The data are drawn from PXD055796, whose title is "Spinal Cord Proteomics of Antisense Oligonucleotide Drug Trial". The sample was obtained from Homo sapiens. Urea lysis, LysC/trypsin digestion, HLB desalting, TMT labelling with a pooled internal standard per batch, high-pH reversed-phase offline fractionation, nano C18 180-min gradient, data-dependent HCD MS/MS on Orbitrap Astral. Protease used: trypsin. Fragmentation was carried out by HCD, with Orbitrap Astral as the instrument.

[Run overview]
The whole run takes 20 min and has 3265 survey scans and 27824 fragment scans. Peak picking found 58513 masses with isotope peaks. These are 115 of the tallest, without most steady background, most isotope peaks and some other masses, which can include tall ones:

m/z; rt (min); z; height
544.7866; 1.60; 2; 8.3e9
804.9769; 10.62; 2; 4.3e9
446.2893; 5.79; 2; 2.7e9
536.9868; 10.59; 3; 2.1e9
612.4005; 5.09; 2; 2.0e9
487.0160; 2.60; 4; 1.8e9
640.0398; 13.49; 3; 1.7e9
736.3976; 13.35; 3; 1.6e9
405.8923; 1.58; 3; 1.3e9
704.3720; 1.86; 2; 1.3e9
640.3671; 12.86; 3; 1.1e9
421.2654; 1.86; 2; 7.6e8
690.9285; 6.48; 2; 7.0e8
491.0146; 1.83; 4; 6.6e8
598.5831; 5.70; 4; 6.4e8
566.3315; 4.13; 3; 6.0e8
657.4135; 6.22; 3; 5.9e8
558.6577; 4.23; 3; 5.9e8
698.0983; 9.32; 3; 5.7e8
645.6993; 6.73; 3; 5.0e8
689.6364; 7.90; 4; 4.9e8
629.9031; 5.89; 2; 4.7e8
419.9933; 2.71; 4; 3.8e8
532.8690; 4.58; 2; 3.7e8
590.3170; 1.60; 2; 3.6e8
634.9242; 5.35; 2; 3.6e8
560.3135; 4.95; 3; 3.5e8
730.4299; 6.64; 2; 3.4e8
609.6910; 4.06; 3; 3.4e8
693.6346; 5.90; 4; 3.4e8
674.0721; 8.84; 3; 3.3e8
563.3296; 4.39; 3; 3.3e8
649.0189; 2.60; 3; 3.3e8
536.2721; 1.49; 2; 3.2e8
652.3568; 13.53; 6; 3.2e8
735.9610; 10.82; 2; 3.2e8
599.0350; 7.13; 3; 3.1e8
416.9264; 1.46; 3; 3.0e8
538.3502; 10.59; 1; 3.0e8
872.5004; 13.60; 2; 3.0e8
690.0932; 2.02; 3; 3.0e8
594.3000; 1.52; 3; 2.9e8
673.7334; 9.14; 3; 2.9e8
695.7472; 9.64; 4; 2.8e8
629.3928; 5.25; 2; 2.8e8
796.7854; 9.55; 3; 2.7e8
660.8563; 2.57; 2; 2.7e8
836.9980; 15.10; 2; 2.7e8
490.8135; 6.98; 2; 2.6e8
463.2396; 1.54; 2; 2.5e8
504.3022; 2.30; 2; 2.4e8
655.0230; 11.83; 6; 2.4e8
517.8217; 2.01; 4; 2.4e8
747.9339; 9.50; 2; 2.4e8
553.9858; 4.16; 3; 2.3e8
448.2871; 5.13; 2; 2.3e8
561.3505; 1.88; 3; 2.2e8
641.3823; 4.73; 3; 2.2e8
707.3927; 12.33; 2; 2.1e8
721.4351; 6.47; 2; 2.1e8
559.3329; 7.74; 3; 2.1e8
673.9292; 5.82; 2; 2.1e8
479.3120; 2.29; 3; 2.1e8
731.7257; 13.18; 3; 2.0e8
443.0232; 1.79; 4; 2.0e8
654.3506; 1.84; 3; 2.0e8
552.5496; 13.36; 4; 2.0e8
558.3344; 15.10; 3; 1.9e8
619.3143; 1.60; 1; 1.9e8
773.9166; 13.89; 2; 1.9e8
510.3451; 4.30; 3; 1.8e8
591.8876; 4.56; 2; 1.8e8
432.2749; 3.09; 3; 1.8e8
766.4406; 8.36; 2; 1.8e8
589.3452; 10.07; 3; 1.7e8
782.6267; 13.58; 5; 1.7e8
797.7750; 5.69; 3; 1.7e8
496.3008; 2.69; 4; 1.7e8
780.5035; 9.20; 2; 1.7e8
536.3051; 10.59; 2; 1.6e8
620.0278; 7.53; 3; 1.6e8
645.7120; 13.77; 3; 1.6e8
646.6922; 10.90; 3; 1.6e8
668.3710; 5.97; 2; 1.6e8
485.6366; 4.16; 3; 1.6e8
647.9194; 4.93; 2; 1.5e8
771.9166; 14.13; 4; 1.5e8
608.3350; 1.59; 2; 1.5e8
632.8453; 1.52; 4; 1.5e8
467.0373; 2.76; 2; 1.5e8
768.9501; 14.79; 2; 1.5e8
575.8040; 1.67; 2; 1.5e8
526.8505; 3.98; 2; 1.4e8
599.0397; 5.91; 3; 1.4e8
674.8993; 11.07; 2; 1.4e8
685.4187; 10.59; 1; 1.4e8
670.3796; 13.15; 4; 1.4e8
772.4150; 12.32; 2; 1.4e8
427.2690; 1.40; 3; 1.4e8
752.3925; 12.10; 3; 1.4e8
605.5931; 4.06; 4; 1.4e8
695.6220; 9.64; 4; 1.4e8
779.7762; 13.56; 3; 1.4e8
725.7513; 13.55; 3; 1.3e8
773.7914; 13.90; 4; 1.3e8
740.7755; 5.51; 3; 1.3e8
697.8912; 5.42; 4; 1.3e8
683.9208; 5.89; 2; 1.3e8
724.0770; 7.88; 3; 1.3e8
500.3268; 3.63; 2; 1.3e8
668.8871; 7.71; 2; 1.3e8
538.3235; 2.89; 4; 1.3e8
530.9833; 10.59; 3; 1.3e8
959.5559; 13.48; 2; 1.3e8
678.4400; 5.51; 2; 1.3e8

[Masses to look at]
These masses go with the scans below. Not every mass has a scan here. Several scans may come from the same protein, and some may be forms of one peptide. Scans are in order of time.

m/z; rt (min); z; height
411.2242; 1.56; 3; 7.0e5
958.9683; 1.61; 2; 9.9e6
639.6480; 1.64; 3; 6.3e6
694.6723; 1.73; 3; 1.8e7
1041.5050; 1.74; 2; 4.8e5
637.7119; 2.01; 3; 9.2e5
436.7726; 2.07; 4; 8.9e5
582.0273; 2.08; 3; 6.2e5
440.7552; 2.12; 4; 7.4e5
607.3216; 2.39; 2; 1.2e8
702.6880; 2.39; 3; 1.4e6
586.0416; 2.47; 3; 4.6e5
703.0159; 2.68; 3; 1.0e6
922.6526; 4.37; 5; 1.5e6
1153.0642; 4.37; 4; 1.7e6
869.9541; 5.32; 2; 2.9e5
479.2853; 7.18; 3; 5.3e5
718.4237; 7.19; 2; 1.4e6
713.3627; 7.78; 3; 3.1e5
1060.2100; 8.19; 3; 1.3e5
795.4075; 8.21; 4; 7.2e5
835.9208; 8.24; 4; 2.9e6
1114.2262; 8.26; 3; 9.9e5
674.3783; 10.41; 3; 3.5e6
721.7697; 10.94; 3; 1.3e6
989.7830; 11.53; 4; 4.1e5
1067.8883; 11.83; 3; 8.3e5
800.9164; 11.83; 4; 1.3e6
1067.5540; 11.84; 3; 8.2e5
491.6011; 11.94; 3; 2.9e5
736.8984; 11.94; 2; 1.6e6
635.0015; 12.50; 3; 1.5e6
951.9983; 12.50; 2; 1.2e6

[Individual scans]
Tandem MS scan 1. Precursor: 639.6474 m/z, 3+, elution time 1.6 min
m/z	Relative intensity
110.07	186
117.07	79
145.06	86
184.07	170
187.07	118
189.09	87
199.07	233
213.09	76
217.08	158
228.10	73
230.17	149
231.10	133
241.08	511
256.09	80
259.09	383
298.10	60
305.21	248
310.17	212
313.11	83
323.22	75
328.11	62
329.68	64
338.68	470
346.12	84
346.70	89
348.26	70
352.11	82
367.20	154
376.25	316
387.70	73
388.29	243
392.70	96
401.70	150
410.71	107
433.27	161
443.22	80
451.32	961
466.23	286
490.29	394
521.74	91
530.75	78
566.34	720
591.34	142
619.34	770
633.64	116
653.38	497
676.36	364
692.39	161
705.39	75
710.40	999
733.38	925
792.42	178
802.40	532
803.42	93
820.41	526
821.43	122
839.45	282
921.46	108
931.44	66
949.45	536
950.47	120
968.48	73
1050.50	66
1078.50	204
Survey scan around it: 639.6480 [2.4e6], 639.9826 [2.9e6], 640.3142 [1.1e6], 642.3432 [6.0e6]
Fragment annotation: y1 (451.32) | y2 (566.34) | y3 (653.38) | y4 (710.40) | y5 (839.45) | y6 (968.48) | b1 (376.25) | b2 (433.27) | b3 (490.29) | b4 (619.34) | b5 (676.36) | b6 (733.38) | b7 (820.41) | b8 (949.45) | b9 (1078.50) | y4-H2O (692.39) | y4-H2O^2+ (346.70) | y5-H2O (821.43) | y6-H2O (950.47) | b7-H2O (802.40) | b8-H2O (931.44) | a1 (348.26) | a4 (591.34) | a7 (792.42) | a8 (921.46) | a9 (1050.50) | precursor-H2O^3+ (633.64) | GS-CO internal (117.07) | GS internal (145.06) | GE internal (187.07) | SE-CO internal (189.09) | SE-H2O internal (199.07) | SE internal (217.08) | EE-CO internal (231.10) | EE-H2O internal (241.08) | EE internal (259.09) | SEE-H2O internal (328.11) | SEE internal (346.12) | whole tag (305.21)
First choice: [+304.2071]-AGGEGGSEEEGSDK[+304.2071] (confident, 99%)

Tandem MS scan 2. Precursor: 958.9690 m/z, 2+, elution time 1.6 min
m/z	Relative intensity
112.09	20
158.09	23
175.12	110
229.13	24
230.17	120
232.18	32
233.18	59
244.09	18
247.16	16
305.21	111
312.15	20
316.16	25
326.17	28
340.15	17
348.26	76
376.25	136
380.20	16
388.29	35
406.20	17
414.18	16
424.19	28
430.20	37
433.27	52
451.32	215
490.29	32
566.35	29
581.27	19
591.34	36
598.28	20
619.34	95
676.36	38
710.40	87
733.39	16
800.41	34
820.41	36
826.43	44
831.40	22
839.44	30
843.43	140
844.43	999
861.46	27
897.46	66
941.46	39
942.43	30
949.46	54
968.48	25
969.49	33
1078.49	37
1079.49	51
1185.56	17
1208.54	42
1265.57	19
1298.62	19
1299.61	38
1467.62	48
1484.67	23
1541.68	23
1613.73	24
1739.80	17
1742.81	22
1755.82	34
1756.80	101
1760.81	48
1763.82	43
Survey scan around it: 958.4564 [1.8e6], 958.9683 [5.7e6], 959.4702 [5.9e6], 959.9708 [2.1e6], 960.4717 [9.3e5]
Same neutral mass as scan 1, in a different charge state and at about the same time. Recurring here: that scan's b7, b8, b9, y1, y2, y4, y5 and y6.
Fragment annotation: y1 (451.32) | y2 (566.35) | y4 (710.40) | y5 (839.44) | y6 (968.48) | y12 (1484.67) | y13 (1541.68) | b1 (376.25) | b2 (433.27) | b3 (490.29) | b4 (619.34) | b5 (676.36) | b7 (820.41) | b8 (949.46) | b9 (1078.49) | a1 (348.26) | a4 (591.34) | GGE internal (244.09) | whole tag (305.21)
First choice: [+304.2071]-AGGEGGSEEEGSDK[+304.2071] (confident, 99%)

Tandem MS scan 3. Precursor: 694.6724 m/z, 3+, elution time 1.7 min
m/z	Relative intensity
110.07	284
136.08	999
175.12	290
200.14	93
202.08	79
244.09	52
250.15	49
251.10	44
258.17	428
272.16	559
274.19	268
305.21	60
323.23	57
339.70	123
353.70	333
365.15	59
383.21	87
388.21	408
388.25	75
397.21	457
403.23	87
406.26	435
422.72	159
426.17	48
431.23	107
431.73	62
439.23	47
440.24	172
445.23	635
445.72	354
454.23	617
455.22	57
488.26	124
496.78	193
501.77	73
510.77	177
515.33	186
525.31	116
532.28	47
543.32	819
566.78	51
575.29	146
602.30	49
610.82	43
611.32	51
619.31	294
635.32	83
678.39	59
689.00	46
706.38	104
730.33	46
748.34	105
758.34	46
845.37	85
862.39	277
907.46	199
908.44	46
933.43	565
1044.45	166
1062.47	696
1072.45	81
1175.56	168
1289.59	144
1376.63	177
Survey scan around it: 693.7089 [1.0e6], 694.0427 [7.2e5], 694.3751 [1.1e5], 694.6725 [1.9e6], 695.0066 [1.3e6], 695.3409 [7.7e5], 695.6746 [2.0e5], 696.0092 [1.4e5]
Fragment annotation: y1 (175.12) | y2 (274.19) | y3 (403.23) | y4 (532.28) | y5 (619.31) | y6 (748.34) | y7 (862.39) | y8 (933.43) | y9 (1062.47) | y10 (1175.56) | y11 (1289.59) | y12 (1376.63) | b1 (406.26) | b2 (543.32) | b2^2+ (272.16) | b3 (706.38) | b3^2+ (353.70) | b4^2+ (397.21) | b5 (907.46) | b5^2+ (454.23) | b6^2+ (510.77) | b7^2+ (575.29) | b8^2+ (610.82) | y6-H2O (730.33) | y7-NH3 (845.37) | y9-H2O (1044.45) | b2-H2O (525.31) | b4-H2O^2+ (388.21) | b5-H2O^2+ (445.23) | b5-NH3^2+ (445.72) | b6-H2O^2+ (501.77) | b7-NH3^2+ (566.78) | b8-NH3^2+ (602.30) | a2 (515.33) | a3 (678.39) | precursor-NH3^3+ (689.00) | SN internal (202.08) | NE internal (244.09) | YS internal (251.10) | YSN internal (365.15) | Imm-H (110.07) | Imm-Y (136.08) | whole tag (305.21) | b8^2+ 13C (611.32)
First choice: [+304.2071]-THYSNIEANESEEVR (confident, 99%)

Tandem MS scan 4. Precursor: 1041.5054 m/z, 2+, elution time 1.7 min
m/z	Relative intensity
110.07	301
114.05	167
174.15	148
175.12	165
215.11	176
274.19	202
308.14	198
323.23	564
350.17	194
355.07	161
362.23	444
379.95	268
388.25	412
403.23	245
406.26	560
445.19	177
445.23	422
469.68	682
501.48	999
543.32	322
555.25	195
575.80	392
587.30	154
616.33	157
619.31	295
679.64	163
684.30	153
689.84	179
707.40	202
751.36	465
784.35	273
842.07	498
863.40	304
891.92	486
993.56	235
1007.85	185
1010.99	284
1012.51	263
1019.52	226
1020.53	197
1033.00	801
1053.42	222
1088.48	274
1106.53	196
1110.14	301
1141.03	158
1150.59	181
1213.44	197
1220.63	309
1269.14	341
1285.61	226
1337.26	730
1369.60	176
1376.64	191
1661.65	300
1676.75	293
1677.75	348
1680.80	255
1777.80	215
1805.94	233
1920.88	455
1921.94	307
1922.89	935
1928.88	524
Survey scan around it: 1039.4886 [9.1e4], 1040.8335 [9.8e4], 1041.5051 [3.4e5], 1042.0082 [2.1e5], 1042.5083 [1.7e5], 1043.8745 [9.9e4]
The same neutral mass as scan 3, in a different charge state and at about the same time. The peaks in common include scan 3's b1, b2, y1, y2, y3, y5 and y12.
Fragment annotation: y1 (175.12) | y2 (274.19) | y3 (403.23) | y5 (619.31) | y12 (1376.64) | y14 (1676.75) | b1 (406.26) | b2 (543.32) | b6 (1020.53) | b8 (1220.63) | precursor-NH3^2+ (1033.00) | Imm-H (110.07) | y14 13C (1677.75)
First choice: [+304.2071]-THYSNIEANESEEVR (confident, 99%)

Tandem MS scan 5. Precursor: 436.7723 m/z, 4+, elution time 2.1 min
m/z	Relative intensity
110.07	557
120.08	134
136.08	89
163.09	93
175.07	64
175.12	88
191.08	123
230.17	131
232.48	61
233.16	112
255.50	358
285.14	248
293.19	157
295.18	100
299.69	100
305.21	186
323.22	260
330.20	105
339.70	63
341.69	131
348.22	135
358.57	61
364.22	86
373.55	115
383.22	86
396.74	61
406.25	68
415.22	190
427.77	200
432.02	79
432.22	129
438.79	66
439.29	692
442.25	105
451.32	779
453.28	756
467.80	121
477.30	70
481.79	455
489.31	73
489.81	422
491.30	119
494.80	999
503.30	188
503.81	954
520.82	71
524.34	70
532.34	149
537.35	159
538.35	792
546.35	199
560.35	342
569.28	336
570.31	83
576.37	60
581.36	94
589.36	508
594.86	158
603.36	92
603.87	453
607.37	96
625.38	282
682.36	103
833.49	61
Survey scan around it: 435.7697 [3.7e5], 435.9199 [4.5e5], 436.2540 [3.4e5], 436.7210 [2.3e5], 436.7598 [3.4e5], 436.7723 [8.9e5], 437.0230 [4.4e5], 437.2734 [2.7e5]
Fragment annotation: y1 (451.32) | y2 (538.35) | y3 (625.38) | b2^2+ (299.69) | b3^2+ (348.22) | b3^3+ (232.48) | b4^2+ (396.74) | b5^2+ (453.28) | b6^2+ (503.81) | b7^2+ (560.35) | b8^2+ (603.87) | y3-H2O (607.37) | y6-H2O^2+ (467.80) | b3-NH3^2+ (339.70) | b6-H2O^2+ (494.80) | b8-H2O^2+ (594.86) | SS internal (175.07) | Imm-H (110.07) | whole tag (305.21)
First choice: [+304.2071]-HRPPITISSK[+304.2071] (confident, 99%)

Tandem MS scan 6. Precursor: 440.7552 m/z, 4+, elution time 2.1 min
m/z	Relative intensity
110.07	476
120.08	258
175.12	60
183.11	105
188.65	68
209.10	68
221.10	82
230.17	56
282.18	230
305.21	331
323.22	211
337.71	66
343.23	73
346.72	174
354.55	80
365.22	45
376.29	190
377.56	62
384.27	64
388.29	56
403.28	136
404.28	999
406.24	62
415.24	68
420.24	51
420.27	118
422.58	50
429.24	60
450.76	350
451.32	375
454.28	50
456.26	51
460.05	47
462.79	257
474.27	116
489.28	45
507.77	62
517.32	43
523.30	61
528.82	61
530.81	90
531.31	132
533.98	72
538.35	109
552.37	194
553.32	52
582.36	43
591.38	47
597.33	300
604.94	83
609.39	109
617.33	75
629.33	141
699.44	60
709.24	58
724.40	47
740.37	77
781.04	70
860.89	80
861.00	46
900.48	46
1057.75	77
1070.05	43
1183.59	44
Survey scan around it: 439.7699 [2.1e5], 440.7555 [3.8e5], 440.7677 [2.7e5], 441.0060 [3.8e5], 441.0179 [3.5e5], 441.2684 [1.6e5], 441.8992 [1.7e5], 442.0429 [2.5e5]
Fragment annotation: no ion series assigned
First choice: unknown

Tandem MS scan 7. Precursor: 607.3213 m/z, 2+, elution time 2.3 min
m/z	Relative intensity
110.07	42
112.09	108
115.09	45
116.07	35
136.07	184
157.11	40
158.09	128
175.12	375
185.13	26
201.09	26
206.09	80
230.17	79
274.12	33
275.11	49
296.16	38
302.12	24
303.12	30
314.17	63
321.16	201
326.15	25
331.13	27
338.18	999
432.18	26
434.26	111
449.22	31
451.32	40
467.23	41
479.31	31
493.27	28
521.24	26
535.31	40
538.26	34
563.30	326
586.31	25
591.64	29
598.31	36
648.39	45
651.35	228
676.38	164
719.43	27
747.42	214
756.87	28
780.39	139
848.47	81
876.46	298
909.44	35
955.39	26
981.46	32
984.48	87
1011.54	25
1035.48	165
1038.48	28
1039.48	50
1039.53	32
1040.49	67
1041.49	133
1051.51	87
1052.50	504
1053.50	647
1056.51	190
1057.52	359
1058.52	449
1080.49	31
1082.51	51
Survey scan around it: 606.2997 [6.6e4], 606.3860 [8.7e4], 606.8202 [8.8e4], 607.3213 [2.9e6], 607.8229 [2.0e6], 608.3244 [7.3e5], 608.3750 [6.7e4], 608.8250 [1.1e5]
Fragment annotation: y1 (175.12) | y2 (338.18) | y3 (467.23) | y4 (538.26) | y5 (651.35) | y6 (780.39) | b1 (434.26) | b2 (563.30) | b3 (676.38) | b4 (747.42) | b5 (876.46) | b6 (1039.53) | y1-H2O (157.11) | y1-NH3 (158.09) | y2-NH3 (321.16) | y3-H2O (449.22) | y4-NH3 (521.24) | a2 (535.31) | a3 (648.39) | a4 (719.43) | a5 (848.47) | a6 (1011.54) | precursor-H2O^2+ (598.31) | IA internal (185.13) | AE internal (201.09) | EIA-H2O internal (296.16) | EIA internal (314.17) | Imm-R-NH3 (112.09) | Imm-Y (136.07)
First choice: [+304.2071]-EEIAEYR (confident, 99%)

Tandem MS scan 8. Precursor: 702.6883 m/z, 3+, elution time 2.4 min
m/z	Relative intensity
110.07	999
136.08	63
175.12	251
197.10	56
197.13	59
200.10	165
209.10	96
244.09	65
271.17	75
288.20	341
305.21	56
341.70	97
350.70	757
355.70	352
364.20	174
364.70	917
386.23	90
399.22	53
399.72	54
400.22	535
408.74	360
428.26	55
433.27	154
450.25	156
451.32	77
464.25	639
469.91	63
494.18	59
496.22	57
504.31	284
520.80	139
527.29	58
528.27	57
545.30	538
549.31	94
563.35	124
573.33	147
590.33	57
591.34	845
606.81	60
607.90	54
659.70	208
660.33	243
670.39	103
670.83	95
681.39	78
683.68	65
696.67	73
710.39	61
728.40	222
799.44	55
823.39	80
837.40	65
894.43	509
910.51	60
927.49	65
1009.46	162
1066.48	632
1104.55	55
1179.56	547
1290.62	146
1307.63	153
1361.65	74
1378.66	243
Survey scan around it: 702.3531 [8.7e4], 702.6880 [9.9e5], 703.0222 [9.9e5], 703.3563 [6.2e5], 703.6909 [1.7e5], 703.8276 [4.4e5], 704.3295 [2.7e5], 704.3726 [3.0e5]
Fragment annotation: y1 (175.12) | y2 (288.20) | y4 (545.30) | y5 (660.33) | y6 (823.39) | y7 (894.43) | y8 (1009.46) | y9 (1066.48) | y10 (1179.56) | y11 (1307.63) | y12 (1378.66) | y15^2+ (837.40) | b1 (433.27) | b2 (504.31) | b3 (591.34) | b4 (728.40) | b4^2+ (364.70) | b5 (799.44) | b5^2+ (400.22) | b6 (927.49) | b6^2+ (464.25) | b7^2+ (520.80) | b8^2+ (549.31) | b9^2+ (606.81) | y2-NH3 (271.17) | y4-H2O (527.29) | y4-NH3 (528.27) | y8-H2O^2+ (496.22) | y12-NH3 (1361.65) | b3-H2O (573.33) | b4-H2O (710.39) | b4-H2O^2+ (355.70) | a3 (563.35) | AQ internal (200.10) | HA internal (209.10) | DQ internal (244.09) | Imm-H (110.07) | Imm-Y (136.08) | whole tag (305.21)
First choice: [+304.2071]-QASHAQLGDAYDQEIR (confident, 99%)

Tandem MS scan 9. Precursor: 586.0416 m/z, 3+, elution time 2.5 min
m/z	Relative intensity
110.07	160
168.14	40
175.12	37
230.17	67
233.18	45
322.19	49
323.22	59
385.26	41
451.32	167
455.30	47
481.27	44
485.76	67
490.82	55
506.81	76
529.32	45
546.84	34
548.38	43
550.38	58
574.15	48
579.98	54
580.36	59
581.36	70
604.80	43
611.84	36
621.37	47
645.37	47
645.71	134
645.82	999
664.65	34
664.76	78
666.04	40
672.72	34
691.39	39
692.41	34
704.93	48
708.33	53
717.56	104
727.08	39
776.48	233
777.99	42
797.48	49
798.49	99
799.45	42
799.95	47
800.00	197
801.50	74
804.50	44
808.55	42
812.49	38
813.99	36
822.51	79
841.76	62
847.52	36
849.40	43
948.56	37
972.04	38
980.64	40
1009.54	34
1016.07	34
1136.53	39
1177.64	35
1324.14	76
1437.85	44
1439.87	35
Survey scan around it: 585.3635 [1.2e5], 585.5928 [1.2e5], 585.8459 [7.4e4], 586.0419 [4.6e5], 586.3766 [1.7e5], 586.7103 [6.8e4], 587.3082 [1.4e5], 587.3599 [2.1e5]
Fragment annotation: y1 (451.32) | y2 (550.38) | y4 (776.48) | y5 (847.52) | y6 (948.56) | b2 (808.55) | b3^2+ (455.30) | b4 (980.64) | b4^2+ (490.82) | precursor-NH3^3+ (580.36)
First choice: [+304.2071]-K[+304.2071]ATAPEVK[+304.2071] (confident, 98%)

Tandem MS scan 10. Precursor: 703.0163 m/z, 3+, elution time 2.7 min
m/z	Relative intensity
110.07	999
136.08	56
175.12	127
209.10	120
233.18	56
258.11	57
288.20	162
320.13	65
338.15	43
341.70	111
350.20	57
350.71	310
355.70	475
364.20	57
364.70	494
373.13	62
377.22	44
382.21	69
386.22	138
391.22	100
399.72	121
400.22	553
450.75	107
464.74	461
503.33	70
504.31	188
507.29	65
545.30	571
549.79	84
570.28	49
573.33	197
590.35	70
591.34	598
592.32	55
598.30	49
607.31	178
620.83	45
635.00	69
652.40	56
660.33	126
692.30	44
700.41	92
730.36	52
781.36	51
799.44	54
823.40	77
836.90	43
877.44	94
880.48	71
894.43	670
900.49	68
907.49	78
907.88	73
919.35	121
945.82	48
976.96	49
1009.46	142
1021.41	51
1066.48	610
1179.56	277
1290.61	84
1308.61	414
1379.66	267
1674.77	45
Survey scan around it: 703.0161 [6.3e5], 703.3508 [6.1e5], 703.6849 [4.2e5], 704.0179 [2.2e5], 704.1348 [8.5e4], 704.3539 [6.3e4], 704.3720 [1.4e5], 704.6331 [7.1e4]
Against scan 8, this peptide measures about 0.98 Da heavier. Shared peaks include scan 8's y2, y4, y5, y6, y7, y8, y9 and y10. Moved by the same mass, divided by the ion's charge: scan 8's b6^2+ to 464.74, b8^2+ to 549.79, b9^2+ to 607.31, y11 to 1308.61.
Fragment annotation: y1 (175.12) | y2 (288.20) | y4 (545.30) | y5 (660.33) | y6 (823.40) | y7 (894.43) | y8 (1009.46) | y9 (1066.48) | y10 (1179.56) | y11 (1308.61) | y15 (1674.77) | b2 (504.31) | b3 (591.34) | b4^2+ (364.70) | b5 (799.44) | b5^2+ (400.22) | b6^2+ (464.74) | b8^2+ (549.79) | b9^2+ (607.31) | y11-H2O (1290.61) | b3-H2O (573.33) | b4-H2O^2+ (355.70) | b5-H2O^2+ (391.22) | b9-H2O^2+ (598.30) | b13-H2O^2+ (836.90) | HA internal (209.10) | QE internal (258.11) | HAQ[+0.9840] internal (338.15) | DQE internal (373.13) | Imm-H (110.07) | Imm-Y (136.08)
First choice: [+304.2071]-QASHAQ[+0.9840]LGDAYDQEIR (confident, 99%)

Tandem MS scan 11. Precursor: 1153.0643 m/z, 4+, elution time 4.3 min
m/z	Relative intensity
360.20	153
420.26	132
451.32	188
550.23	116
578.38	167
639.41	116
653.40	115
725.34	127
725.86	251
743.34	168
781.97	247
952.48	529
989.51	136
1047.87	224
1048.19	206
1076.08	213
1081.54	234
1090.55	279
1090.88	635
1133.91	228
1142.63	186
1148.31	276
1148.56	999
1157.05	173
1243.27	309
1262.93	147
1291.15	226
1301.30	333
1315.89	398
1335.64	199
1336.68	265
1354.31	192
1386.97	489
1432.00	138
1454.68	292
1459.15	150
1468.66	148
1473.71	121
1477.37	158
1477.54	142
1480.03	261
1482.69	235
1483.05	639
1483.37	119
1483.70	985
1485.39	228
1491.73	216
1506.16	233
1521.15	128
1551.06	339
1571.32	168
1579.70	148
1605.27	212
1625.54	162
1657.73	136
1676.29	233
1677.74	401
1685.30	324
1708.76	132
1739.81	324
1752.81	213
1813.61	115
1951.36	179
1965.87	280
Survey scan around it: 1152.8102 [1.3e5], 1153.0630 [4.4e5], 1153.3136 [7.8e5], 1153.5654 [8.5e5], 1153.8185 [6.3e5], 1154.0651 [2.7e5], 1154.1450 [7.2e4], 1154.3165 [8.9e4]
Fragment annotation: y1 (451.32) | y6 (952.48) | y7 (1081.54) | y10 (1468.66) | y20^2+ (1459.15) | b7^2+ (653.40) | b20^2+ (1571.32) | b20^3+ (1047.87) | b21^3+ (1090.88) | b22^3+ (1133.91) | b25^3+ (1262.93) | b26^3+ (1301.30) | b29^3+ (1386.97) | y11-H2O (1579.70) | y12-NH3 (1708.76) | precursor-H2O^4+ (1148.56)
First choice: [+304.2071]-ATAPEVK[+304.2071]EEEGEK[+304.2071]EEEEGQEEEEEEDEGAK[+304.2071] (probable, 90%)

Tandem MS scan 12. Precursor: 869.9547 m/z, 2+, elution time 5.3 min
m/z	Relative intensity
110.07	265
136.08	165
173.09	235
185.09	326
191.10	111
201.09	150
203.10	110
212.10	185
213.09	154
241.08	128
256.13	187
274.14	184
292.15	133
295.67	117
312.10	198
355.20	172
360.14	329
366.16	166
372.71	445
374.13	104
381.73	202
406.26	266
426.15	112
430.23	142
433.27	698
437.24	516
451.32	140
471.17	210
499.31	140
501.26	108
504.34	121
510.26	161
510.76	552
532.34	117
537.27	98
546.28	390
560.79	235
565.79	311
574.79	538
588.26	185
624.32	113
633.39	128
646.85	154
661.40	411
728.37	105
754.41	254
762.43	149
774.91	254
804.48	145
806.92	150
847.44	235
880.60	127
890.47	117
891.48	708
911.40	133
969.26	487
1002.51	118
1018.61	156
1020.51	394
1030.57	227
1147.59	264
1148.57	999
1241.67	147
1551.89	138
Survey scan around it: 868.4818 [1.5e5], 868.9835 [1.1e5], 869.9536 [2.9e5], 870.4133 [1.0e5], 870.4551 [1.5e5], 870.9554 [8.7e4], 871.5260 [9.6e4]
Fragment annotation: y2 (191.10) | y3 (292.15) | b1 (433.27) | b2 (532.34) | b4 (762.43) | b5 (891.48) | b6 (1020.51) | b8 (1148.57) | y2-H2O (173.09) | y3-H2O (274.14) | b6-H2O (1002.51) | a2 (504.34) | a3 (633.39) | ETE internal (360.14)
First choice: [+304.2071]-QVETEEAGVVTTAT (probable, 95%)

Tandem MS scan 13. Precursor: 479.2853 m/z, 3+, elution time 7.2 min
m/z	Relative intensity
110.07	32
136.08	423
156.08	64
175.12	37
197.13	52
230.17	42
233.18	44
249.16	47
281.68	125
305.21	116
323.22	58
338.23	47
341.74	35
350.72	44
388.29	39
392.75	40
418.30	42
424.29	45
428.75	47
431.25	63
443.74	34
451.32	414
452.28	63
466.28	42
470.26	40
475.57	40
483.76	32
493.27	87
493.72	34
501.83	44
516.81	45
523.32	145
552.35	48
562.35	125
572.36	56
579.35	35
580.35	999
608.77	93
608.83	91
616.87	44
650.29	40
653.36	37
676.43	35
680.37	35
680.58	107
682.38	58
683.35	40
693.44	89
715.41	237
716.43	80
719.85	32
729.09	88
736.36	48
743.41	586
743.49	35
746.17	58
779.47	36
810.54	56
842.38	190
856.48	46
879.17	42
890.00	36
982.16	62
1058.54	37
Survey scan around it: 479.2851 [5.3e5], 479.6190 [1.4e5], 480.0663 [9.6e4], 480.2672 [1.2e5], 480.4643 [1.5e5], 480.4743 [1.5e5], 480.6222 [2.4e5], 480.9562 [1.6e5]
Fragment annotation: y1 (451.32) | y3 (693.44) | y4^2+ (428.75) | b1 (452.28) | b2 (523.32) | b3 (580.35) | b4 (743.41) | b5 (856.48) | y2-H2O (562.35) | y2-H2O^2+ (281.68) | y3-NH3 (676.43) | y3-H2O^2+ (338.23) | a1 (424.29) | a3 (552.35) | a4 (715.41) | Imm-Y (136.08) | whole tag (305.21)
First choice: [+304.2071]-FAGYIEK[+304.2071] (confident, 99%)

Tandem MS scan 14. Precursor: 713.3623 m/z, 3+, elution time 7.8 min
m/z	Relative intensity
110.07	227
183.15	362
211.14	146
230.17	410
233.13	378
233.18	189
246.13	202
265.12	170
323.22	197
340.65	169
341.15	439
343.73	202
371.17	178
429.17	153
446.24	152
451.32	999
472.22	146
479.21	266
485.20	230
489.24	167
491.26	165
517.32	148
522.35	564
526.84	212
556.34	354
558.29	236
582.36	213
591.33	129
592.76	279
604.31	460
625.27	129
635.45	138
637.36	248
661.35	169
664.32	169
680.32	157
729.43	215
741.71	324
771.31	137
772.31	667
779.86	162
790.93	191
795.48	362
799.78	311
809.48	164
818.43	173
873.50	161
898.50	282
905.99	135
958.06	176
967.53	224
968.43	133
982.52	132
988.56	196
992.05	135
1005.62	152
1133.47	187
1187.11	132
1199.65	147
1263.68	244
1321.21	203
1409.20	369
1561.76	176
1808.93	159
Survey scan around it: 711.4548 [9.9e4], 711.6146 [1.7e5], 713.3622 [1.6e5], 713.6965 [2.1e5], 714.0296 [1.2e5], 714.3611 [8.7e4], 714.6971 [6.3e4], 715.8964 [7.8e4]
Fragment annotation: y1 (451.32) | y2 (522.35) | y3 (635.45) | y4 (795.48) | b2 (625.27) | b3 (772.31) | b6 (1133.47) | b5-CH4SO (968.43) | PIC[+57.0215] internal (371.17) | TPIC[+57.0215] internal (472.22)
First choice: [+304.2071]-C[+57.0215]C[+57.0215]M[+15.9949]PYTPIC[+57.0215]IAK[+304.2071] (confident, 99%)

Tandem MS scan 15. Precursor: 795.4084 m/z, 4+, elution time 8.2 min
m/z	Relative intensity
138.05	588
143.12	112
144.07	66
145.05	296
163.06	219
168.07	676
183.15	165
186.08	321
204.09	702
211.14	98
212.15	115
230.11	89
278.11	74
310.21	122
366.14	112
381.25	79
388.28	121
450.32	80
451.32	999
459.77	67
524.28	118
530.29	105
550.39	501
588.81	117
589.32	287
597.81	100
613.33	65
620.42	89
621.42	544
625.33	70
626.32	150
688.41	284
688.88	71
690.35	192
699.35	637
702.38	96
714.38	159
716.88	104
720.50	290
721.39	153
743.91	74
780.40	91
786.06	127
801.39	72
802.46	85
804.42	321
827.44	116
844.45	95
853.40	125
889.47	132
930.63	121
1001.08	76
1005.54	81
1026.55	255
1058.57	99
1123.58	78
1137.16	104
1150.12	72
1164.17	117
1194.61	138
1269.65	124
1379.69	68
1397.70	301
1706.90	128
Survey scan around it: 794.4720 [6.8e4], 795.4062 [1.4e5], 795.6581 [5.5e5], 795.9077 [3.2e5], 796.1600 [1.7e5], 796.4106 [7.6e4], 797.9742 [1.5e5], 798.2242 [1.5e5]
Fragment annotation: y1 (451.32) | y2 (550.39) | y3 (621.42) | y4 (720.50) | y6 (930.63) | b3 (688.41) | b4 (802.46) | b7 (1194.61) | b7^2+ (597.81) | b7-H2O^2+ (588.81) | b10-NH3^2+ (743.91) | oxonium HexNAc fragment (138.05) | oxonium HexNAc fragment (144.07) | oxonium HexNAc-2H2O (168.07) | oxonium HexNAc-H2O (186.08) | oxonium HexNAc (204.09) | oxonium HexHexNAc (366.14) | Y4^4+ (714.38) | Y1^2+ (1164.17) | PL-CO internal (183.15) | PL internal (211.14) | TQ internal (230.11) | NY internal (278.11) | PLV internal (310.21)
First choice: [+304.2071]-FHVN[+1054.3700]YTQPLVAVK[+304.2071] (probable, 90%)

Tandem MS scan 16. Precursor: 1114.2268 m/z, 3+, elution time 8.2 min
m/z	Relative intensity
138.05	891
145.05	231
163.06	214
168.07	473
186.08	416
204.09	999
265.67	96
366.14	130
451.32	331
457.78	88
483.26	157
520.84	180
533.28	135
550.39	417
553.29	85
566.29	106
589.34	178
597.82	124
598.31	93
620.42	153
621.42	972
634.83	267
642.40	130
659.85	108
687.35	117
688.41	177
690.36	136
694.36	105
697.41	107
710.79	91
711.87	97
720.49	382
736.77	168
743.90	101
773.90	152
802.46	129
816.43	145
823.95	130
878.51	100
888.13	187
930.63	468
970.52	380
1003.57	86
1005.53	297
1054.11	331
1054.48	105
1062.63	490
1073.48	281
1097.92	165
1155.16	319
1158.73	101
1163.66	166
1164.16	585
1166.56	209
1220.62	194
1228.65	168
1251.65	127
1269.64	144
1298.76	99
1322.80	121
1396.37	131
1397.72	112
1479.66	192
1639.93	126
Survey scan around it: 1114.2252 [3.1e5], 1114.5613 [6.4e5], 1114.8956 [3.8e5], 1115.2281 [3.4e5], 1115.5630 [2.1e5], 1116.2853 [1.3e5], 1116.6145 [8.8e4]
Fragment annotation: y1 (451.32) | y2 (550.39) | y3 (621.42) | y4 (720.49) | y6 (930.63) | y9 (1322.80) | b2 (589.34) | b3 (688.41) | b4 (802.46) | b5^2+ (483.26) | b7^2+ (597.82) | b9-NH3^2+ (694.36) | b10-NH3^2+ (743.90) | oxonium HexNAc fragment (138.05) | oxonium HexNAc-2H2O (168.07) | oxonium HexNAc-H2O (186.08) | oxonium HexNAc (204.09) | oxonium HexHexNAc (366.14) | Y0^2+ (1062.63) | Y1^2+ (1164.16)
First choice: [+304.2071]-FHVN[+1216.4229]YTQPLVAVK[+304.2071] (probable, 90%)

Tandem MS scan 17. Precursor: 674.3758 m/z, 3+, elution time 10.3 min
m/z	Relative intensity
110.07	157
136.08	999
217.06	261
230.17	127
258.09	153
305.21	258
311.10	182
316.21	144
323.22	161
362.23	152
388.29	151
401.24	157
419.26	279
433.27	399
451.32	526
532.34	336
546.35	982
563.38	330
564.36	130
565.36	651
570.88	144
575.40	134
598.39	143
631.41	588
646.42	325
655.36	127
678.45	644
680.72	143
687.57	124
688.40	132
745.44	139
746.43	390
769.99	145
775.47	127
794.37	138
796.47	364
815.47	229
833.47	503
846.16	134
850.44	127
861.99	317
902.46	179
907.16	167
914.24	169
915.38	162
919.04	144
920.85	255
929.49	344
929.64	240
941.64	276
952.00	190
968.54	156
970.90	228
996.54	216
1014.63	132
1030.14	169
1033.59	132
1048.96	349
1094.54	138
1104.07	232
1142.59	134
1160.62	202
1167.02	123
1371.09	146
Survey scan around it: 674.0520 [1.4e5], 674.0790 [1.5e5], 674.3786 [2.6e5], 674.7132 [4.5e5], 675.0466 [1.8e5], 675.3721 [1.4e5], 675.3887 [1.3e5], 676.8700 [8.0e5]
Fragment annotation: y1 (451.32) | y2 (565.36) | y3 (678.45) | b1 (419.26) | b2 (532.34) | b3 (631.41) | b4 (746.43) | b5 (833.47) | b6 (996.54) | a6 (968.54) | Imm-Y (136.08) | whole tag (305.21)
First choice: [+304.2071]-NLVDSYM[+15.9949]SIINK[+304.2071] (confident, 99%)

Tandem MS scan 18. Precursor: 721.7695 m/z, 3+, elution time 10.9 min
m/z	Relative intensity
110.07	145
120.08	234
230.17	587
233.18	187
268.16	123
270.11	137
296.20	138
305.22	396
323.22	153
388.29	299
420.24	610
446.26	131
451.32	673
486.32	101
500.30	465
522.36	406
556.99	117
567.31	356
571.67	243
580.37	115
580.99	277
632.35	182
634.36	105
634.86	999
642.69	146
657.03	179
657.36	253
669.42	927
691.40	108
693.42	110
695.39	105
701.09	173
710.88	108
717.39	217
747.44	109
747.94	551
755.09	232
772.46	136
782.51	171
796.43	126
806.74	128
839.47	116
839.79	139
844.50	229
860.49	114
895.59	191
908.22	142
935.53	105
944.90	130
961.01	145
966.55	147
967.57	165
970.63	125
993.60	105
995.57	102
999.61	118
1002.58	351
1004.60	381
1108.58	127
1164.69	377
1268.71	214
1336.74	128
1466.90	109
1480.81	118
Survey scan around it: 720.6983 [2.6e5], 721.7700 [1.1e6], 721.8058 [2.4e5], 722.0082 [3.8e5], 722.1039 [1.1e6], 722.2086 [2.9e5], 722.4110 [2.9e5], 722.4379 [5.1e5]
Fragment annotation: y1 (451.32) | y2 (522.36) | y3 (669.42) | y4 (782.51) | y5 (895.59) | y8 (1164.69) | b1 (420.24) | b2 (567.31) | b3 (999.61) | b3^2+ (500.30) | b6 (1268.71) | b6^2+ (634.86) | b7^2+ (691.40) | b8^2+ (747.94) | y6-NH3 (993.60) | PGD internal (270.11) | Imm-F (120.08) | whole tag (305.22)
First choice: [+304.2071]-DFK[+304.2071]PGDLIFAK[+304.2071] (confident, 99%)

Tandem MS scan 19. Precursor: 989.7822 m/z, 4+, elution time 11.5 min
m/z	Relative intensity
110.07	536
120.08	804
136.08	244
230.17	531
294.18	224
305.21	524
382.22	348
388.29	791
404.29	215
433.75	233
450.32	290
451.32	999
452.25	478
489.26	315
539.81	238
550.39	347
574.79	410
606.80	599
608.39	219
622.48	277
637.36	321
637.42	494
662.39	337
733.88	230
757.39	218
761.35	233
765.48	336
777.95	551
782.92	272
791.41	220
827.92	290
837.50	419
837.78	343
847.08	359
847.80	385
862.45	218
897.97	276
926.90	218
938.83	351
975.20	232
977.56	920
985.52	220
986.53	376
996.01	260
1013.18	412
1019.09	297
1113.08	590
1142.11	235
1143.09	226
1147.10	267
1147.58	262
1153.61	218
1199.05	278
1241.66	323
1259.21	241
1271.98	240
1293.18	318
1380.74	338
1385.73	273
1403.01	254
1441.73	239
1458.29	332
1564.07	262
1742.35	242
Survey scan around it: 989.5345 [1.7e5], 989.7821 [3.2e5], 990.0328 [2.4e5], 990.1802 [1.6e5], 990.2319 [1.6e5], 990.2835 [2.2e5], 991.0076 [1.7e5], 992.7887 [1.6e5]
Fragment annotation: y1 (451.32) | y2 (550.39) | y3 (637.42) | y4 (765.48) | y6 (977.56) | y7^2+ (539.81) | y8 (1241.66) | b1 (452.25) | b3 (662.39) | Imm-H (110.07) | Imm-F (120.08) | Imm-Y (136.08) | whole tag (305.21)
First choice: [+304.2071]-M[+15.9949]PITYDNGFLFIHTDK[+304.2071]PVYTPDQSVK[+304.2071] isolated at M+1 (probable, 90%)

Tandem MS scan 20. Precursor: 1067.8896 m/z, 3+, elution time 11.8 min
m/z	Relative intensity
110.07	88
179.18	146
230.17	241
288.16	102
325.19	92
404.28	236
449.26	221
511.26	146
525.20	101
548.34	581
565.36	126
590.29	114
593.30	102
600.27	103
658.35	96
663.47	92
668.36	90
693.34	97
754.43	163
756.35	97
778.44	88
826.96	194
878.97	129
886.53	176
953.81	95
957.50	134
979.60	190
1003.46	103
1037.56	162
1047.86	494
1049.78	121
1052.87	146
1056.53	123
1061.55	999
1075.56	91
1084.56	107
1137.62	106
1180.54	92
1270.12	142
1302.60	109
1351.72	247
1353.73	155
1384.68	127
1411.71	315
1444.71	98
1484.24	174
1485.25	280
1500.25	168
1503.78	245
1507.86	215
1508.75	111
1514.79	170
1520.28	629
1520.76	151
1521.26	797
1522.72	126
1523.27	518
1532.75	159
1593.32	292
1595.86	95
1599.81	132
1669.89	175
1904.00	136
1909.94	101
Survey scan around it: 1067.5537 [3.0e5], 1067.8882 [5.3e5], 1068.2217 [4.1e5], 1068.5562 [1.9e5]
Fragment annotation: y3 (663.47) | y11 (1669.89) | y12^2+ (878.97) | y13 (1904.00) | b2 (449.26) | b3 (548.34) | b8 (1137.62) | b10 (1444.71) | y21-NH3^2+ (1411.71) | b5-H2O (778.44) | precursor-H2O^3+ (1061.55)
First choice: [+304.2071]-GSVTFQNVC[+57.0215]FSYPC[+57.0215]RPGFEVLK[+304.2071] isolated at M+1 (possible, 50%)

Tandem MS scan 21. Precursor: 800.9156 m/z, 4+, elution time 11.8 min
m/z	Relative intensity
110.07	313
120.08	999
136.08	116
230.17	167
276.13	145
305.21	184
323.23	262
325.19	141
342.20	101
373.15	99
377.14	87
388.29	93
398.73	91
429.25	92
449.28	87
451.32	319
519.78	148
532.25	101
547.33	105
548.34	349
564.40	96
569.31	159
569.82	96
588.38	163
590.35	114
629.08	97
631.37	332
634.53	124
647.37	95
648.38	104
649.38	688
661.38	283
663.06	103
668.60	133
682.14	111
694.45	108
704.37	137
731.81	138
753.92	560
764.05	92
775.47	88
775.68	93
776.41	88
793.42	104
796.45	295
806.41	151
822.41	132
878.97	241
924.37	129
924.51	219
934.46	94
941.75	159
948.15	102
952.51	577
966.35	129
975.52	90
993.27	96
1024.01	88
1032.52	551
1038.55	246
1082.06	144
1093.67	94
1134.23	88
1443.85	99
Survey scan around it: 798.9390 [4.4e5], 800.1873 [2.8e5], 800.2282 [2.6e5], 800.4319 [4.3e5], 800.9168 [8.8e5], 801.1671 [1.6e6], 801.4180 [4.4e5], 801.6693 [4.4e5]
Fragment annotation: y1 (451.32) | y2 (564.40) | y7 (1093.67) | y7^2+ (547.33) | y10^2+ (753.92) | y12^2+ (878.97) | y13^2+ (952.51) | y14^2+ (1032.52) | y15^2+ (1082.06) | b3 (548.34) | b4 (649.38) | b5 (796.45) | b6 (924.51) | b7 (1038.55) | y14-NH3^2+ (1024.01) | b4-H2O (631.37) | FQ internal (276.13) | EVL internal (342.20) | Imm-F (120.08) | Imm-Y (136.08) | whole tag (305.21)
First choice: [+304.2071]-GSVTFQNVC[+57.0215]FSYPC[+57.0215]RPGFEVLK[+304.2071] (confident, 99%)

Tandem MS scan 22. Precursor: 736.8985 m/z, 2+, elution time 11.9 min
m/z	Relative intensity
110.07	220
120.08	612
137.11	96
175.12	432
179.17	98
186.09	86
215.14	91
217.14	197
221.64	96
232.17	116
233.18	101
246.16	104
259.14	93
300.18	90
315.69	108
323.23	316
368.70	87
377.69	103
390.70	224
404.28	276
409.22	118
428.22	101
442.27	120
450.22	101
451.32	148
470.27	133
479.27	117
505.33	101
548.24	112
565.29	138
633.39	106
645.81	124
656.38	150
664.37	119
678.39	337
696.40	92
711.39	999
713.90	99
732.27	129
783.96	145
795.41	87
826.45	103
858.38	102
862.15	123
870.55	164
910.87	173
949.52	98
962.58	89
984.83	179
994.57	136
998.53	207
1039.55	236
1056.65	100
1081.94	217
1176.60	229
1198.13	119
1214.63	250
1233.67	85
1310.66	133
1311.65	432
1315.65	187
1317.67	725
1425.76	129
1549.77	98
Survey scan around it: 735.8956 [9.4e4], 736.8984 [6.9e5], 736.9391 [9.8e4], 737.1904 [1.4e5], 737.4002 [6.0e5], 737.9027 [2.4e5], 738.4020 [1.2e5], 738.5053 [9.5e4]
Fragment annotation: y1 (175.12) | y5 (664.37) | y6 (795.41) | y8 (1039.55) | b2 (565.29) | y2-NH3 (259.14) | Imm-F (120.08)
First choice: [+304.2071]-EMIMQFITR (confident, 98%)

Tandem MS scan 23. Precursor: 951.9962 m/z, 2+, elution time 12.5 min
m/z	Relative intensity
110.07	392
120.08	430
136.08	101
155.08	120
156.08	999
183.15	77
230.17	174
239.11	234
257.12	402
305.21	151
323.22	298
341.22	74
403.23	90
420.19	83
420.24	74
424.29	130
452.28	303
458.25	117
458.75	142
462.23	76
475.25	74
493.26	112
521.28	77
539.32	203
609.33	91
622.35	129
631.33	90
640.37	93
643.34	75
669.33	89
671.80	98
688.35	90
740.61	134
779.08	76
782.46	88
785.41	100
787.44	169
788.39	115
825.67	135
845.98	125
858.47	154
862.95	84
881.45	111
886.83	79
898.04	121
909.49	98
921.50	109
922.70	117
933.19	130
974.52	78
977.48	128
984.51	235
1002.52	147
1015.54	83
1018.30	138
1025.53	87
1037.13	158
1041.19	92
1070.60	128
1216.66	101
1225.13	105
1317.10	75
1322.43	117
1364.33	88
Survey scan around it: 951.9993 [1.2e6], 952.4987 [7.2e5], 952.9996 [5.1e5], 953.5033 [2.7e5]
Fragment annotation: y1 (156.08) | y2 (257.12) | y3 (420.19) | y7 (788.39) | b1 (452.28) | b2 (539.32) | b3 (640.37) | b4 (787.44) | b5 (858.47) | b7 (1002.52) | b9 (1216.66) | y2-H2O (239.11) | y6-H2O (669.33) | b3-H2O (622.35) | b7-H2O (984.51) | a1 (424.29) | a7 (974.52) | GP internal (155.08) | Imm-H (110.07) | Imm-F (120.08) | Imm-Y (136.08) | whole tag (305.21)
First choice: [+304.2071]-FSTFAGSITGPLYTH (confident, 99%)

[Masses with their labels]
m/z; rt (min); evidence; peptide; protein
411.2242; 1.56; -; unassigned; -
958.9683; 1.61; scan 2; [+304.2071]-AGGEGGSEEEGSDK[+304.2071]; NEFM
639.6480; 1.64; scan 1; [+304.2071]-AGGEGGSEEEGSDK[+304.2071]; NEFM
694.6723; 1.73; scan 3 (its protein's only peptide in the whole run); [+304.2071]-THYSNIEANESEEVR; CAPNS1 (rests on one peptide)
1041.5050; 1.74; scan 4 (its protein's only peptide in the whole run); [+304.2071]-THYSNIEANESEEVR; CAPNS1 (rests on one peptide)
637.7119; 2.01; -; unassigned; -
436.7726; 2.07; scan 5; [+304.2071]-HRPPITISSK[+304.2071]; NEFM
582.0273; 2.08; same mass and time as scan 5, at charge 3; [+304.2071]-HRPPITISSK[+304.2071]; NEFM
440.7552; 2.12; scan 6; unassigned; -
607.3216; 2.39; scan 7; [+304.2071]-EEIAEYR; NEFM
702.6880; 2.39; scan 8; [+304.2071]-QASHAQLGDAYDQEIR; NEFM
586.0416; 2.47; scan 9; [+304.2071]-K[+304.2071]ATAPEVK[+304.2071]; NEFM
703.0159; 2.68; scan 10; [+304.2071]-QASHAQ[+0.9840]LGDAYDQEIR; NEFM
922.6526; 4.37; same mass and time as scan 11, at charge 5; [+304.2071]-ATAPEVK[+304.2071]EEEGEK[+304.2071]EEEEGQEEEEEEDEGAK[+304.2071]; NEFM
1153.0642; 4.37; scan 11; [+304.2071]-ATAPEVK[+304.2071]EEEGEK[+304.2071]EEEEGQEEEEEEDEGAK[+304.2071]; NEFM
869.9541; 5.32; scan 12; [+304.2071]-QVETEEAGVVTTAT; PSIP1
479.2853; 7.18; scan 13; [+304.2071]-FAGYIEK[+304.2071]; NEFM
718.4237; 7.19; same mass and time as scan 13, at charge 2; [+304.2071]-FAGYIEK[+304.2071]; NEFM
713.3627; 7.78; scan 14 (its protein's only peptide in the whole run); [+304.2071]-C[+57.0215]C[+57.0215]M[+15.9949]PYTPIC[+57.0215]IAK[+304.2071]; XPNPEP1 (rests on one peptide)
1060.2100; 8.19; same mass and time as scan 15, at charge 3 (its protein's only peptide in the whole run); [+304.2071]-FHVN[+1054.3700]YTQPLVAVK[+304.2071]; ATP1B2 (rests on one peptide)
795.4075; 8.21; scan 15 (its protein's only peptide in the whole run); [+304.2071]-FHVN[+1054.3700]YTQPLVAVK[+304.2071]; ATP1B2 (rests on one peptide)
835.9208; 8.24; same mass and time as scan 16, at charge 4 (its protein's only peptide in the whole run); [+304.2071]-FHVN[+1216.4229]YTQPLVAVK[+304.2071]; ATP1B2 (rests on one peptide)
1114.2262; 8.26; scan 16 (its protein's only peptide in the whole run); [+304.2071]-FHVN[+1216.4229]YTQPLVAVK[+304.2071]; ATP1B2 (rests on one peptide)
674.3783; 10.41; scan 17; [+304.2071]-NLVDSYM[+15.9949]SIINK[+304.2071]; DNM3
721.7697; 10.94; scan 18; [+304.2071]-DFK[+304.2071]PGDLIFAK[+304.2071]; PSIP1
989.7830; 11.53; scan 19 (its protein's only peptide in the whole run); [+304.2071]-M[+15.9949]PITYDNGFLFIHTDK[+304.2071]PVYTPDQSVK[+304.2071] isolated at M+1; C5 (rests on one peptide)
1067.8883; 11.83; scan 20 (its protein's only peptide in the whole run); [+304.2071]-GSVTFQNVC[+57.0215]FSYPC[+57.0215]RPGFEVLK[+304.2071] isolated at M+1 (only a guess); ABCB8, if the peptide is right (rests on one peptide)
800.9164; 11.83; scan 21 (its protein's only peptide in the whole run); [+304.2071]-GSVTFQNVC[+57.0215]FSYPC[+57.0215]RPGFEVLK[+304.2071]; ABCB8 (rests on one peptide)
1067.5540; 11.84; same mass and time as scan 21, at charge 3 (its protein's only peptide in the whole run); [+304.2071]-GSVTFQNVC[+57.0215]FSYPC[+57.0215]RPGFEVLK[+304.2071]; ABCB8 (rests on one peptide)
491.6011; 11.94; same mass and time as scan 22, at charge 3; [+304.2071]-EMIMQFITR; DNM3
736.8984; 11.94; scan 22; [+304.2071]-EMIMQFITR; DNM3
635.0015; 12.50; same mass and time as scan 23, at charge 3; [+304.2071]-FSTFAGSITGPLYTH; NEFM
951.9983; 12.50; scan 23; [+304.2071]-FSTFAGSITGPLYTH; NEFM

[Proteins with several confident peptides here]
- Scans 1, 2, 5, 7, 8, 9, 10, 11, 13 and 23: 8 peptides of Neurofilament medium polypeptide (NEFM, P07197). These scans cover residues 112-118, 140-155, 315-321, 412-435, 514-544 and 777-790 of its 916 residues.
- Scans 12 and 18: 2 peptides of PC4 and SFRS1-interacting protein (PSIP1, O75475). These scans cover residues 4-14 and 156-169 of its 530 residues.
- Scans 17 and 22: 2 peptides of Dynamin-3 (DNM3, Q9UQ16). These scans cover residues 158-166 and 664-675 of its 869 residues.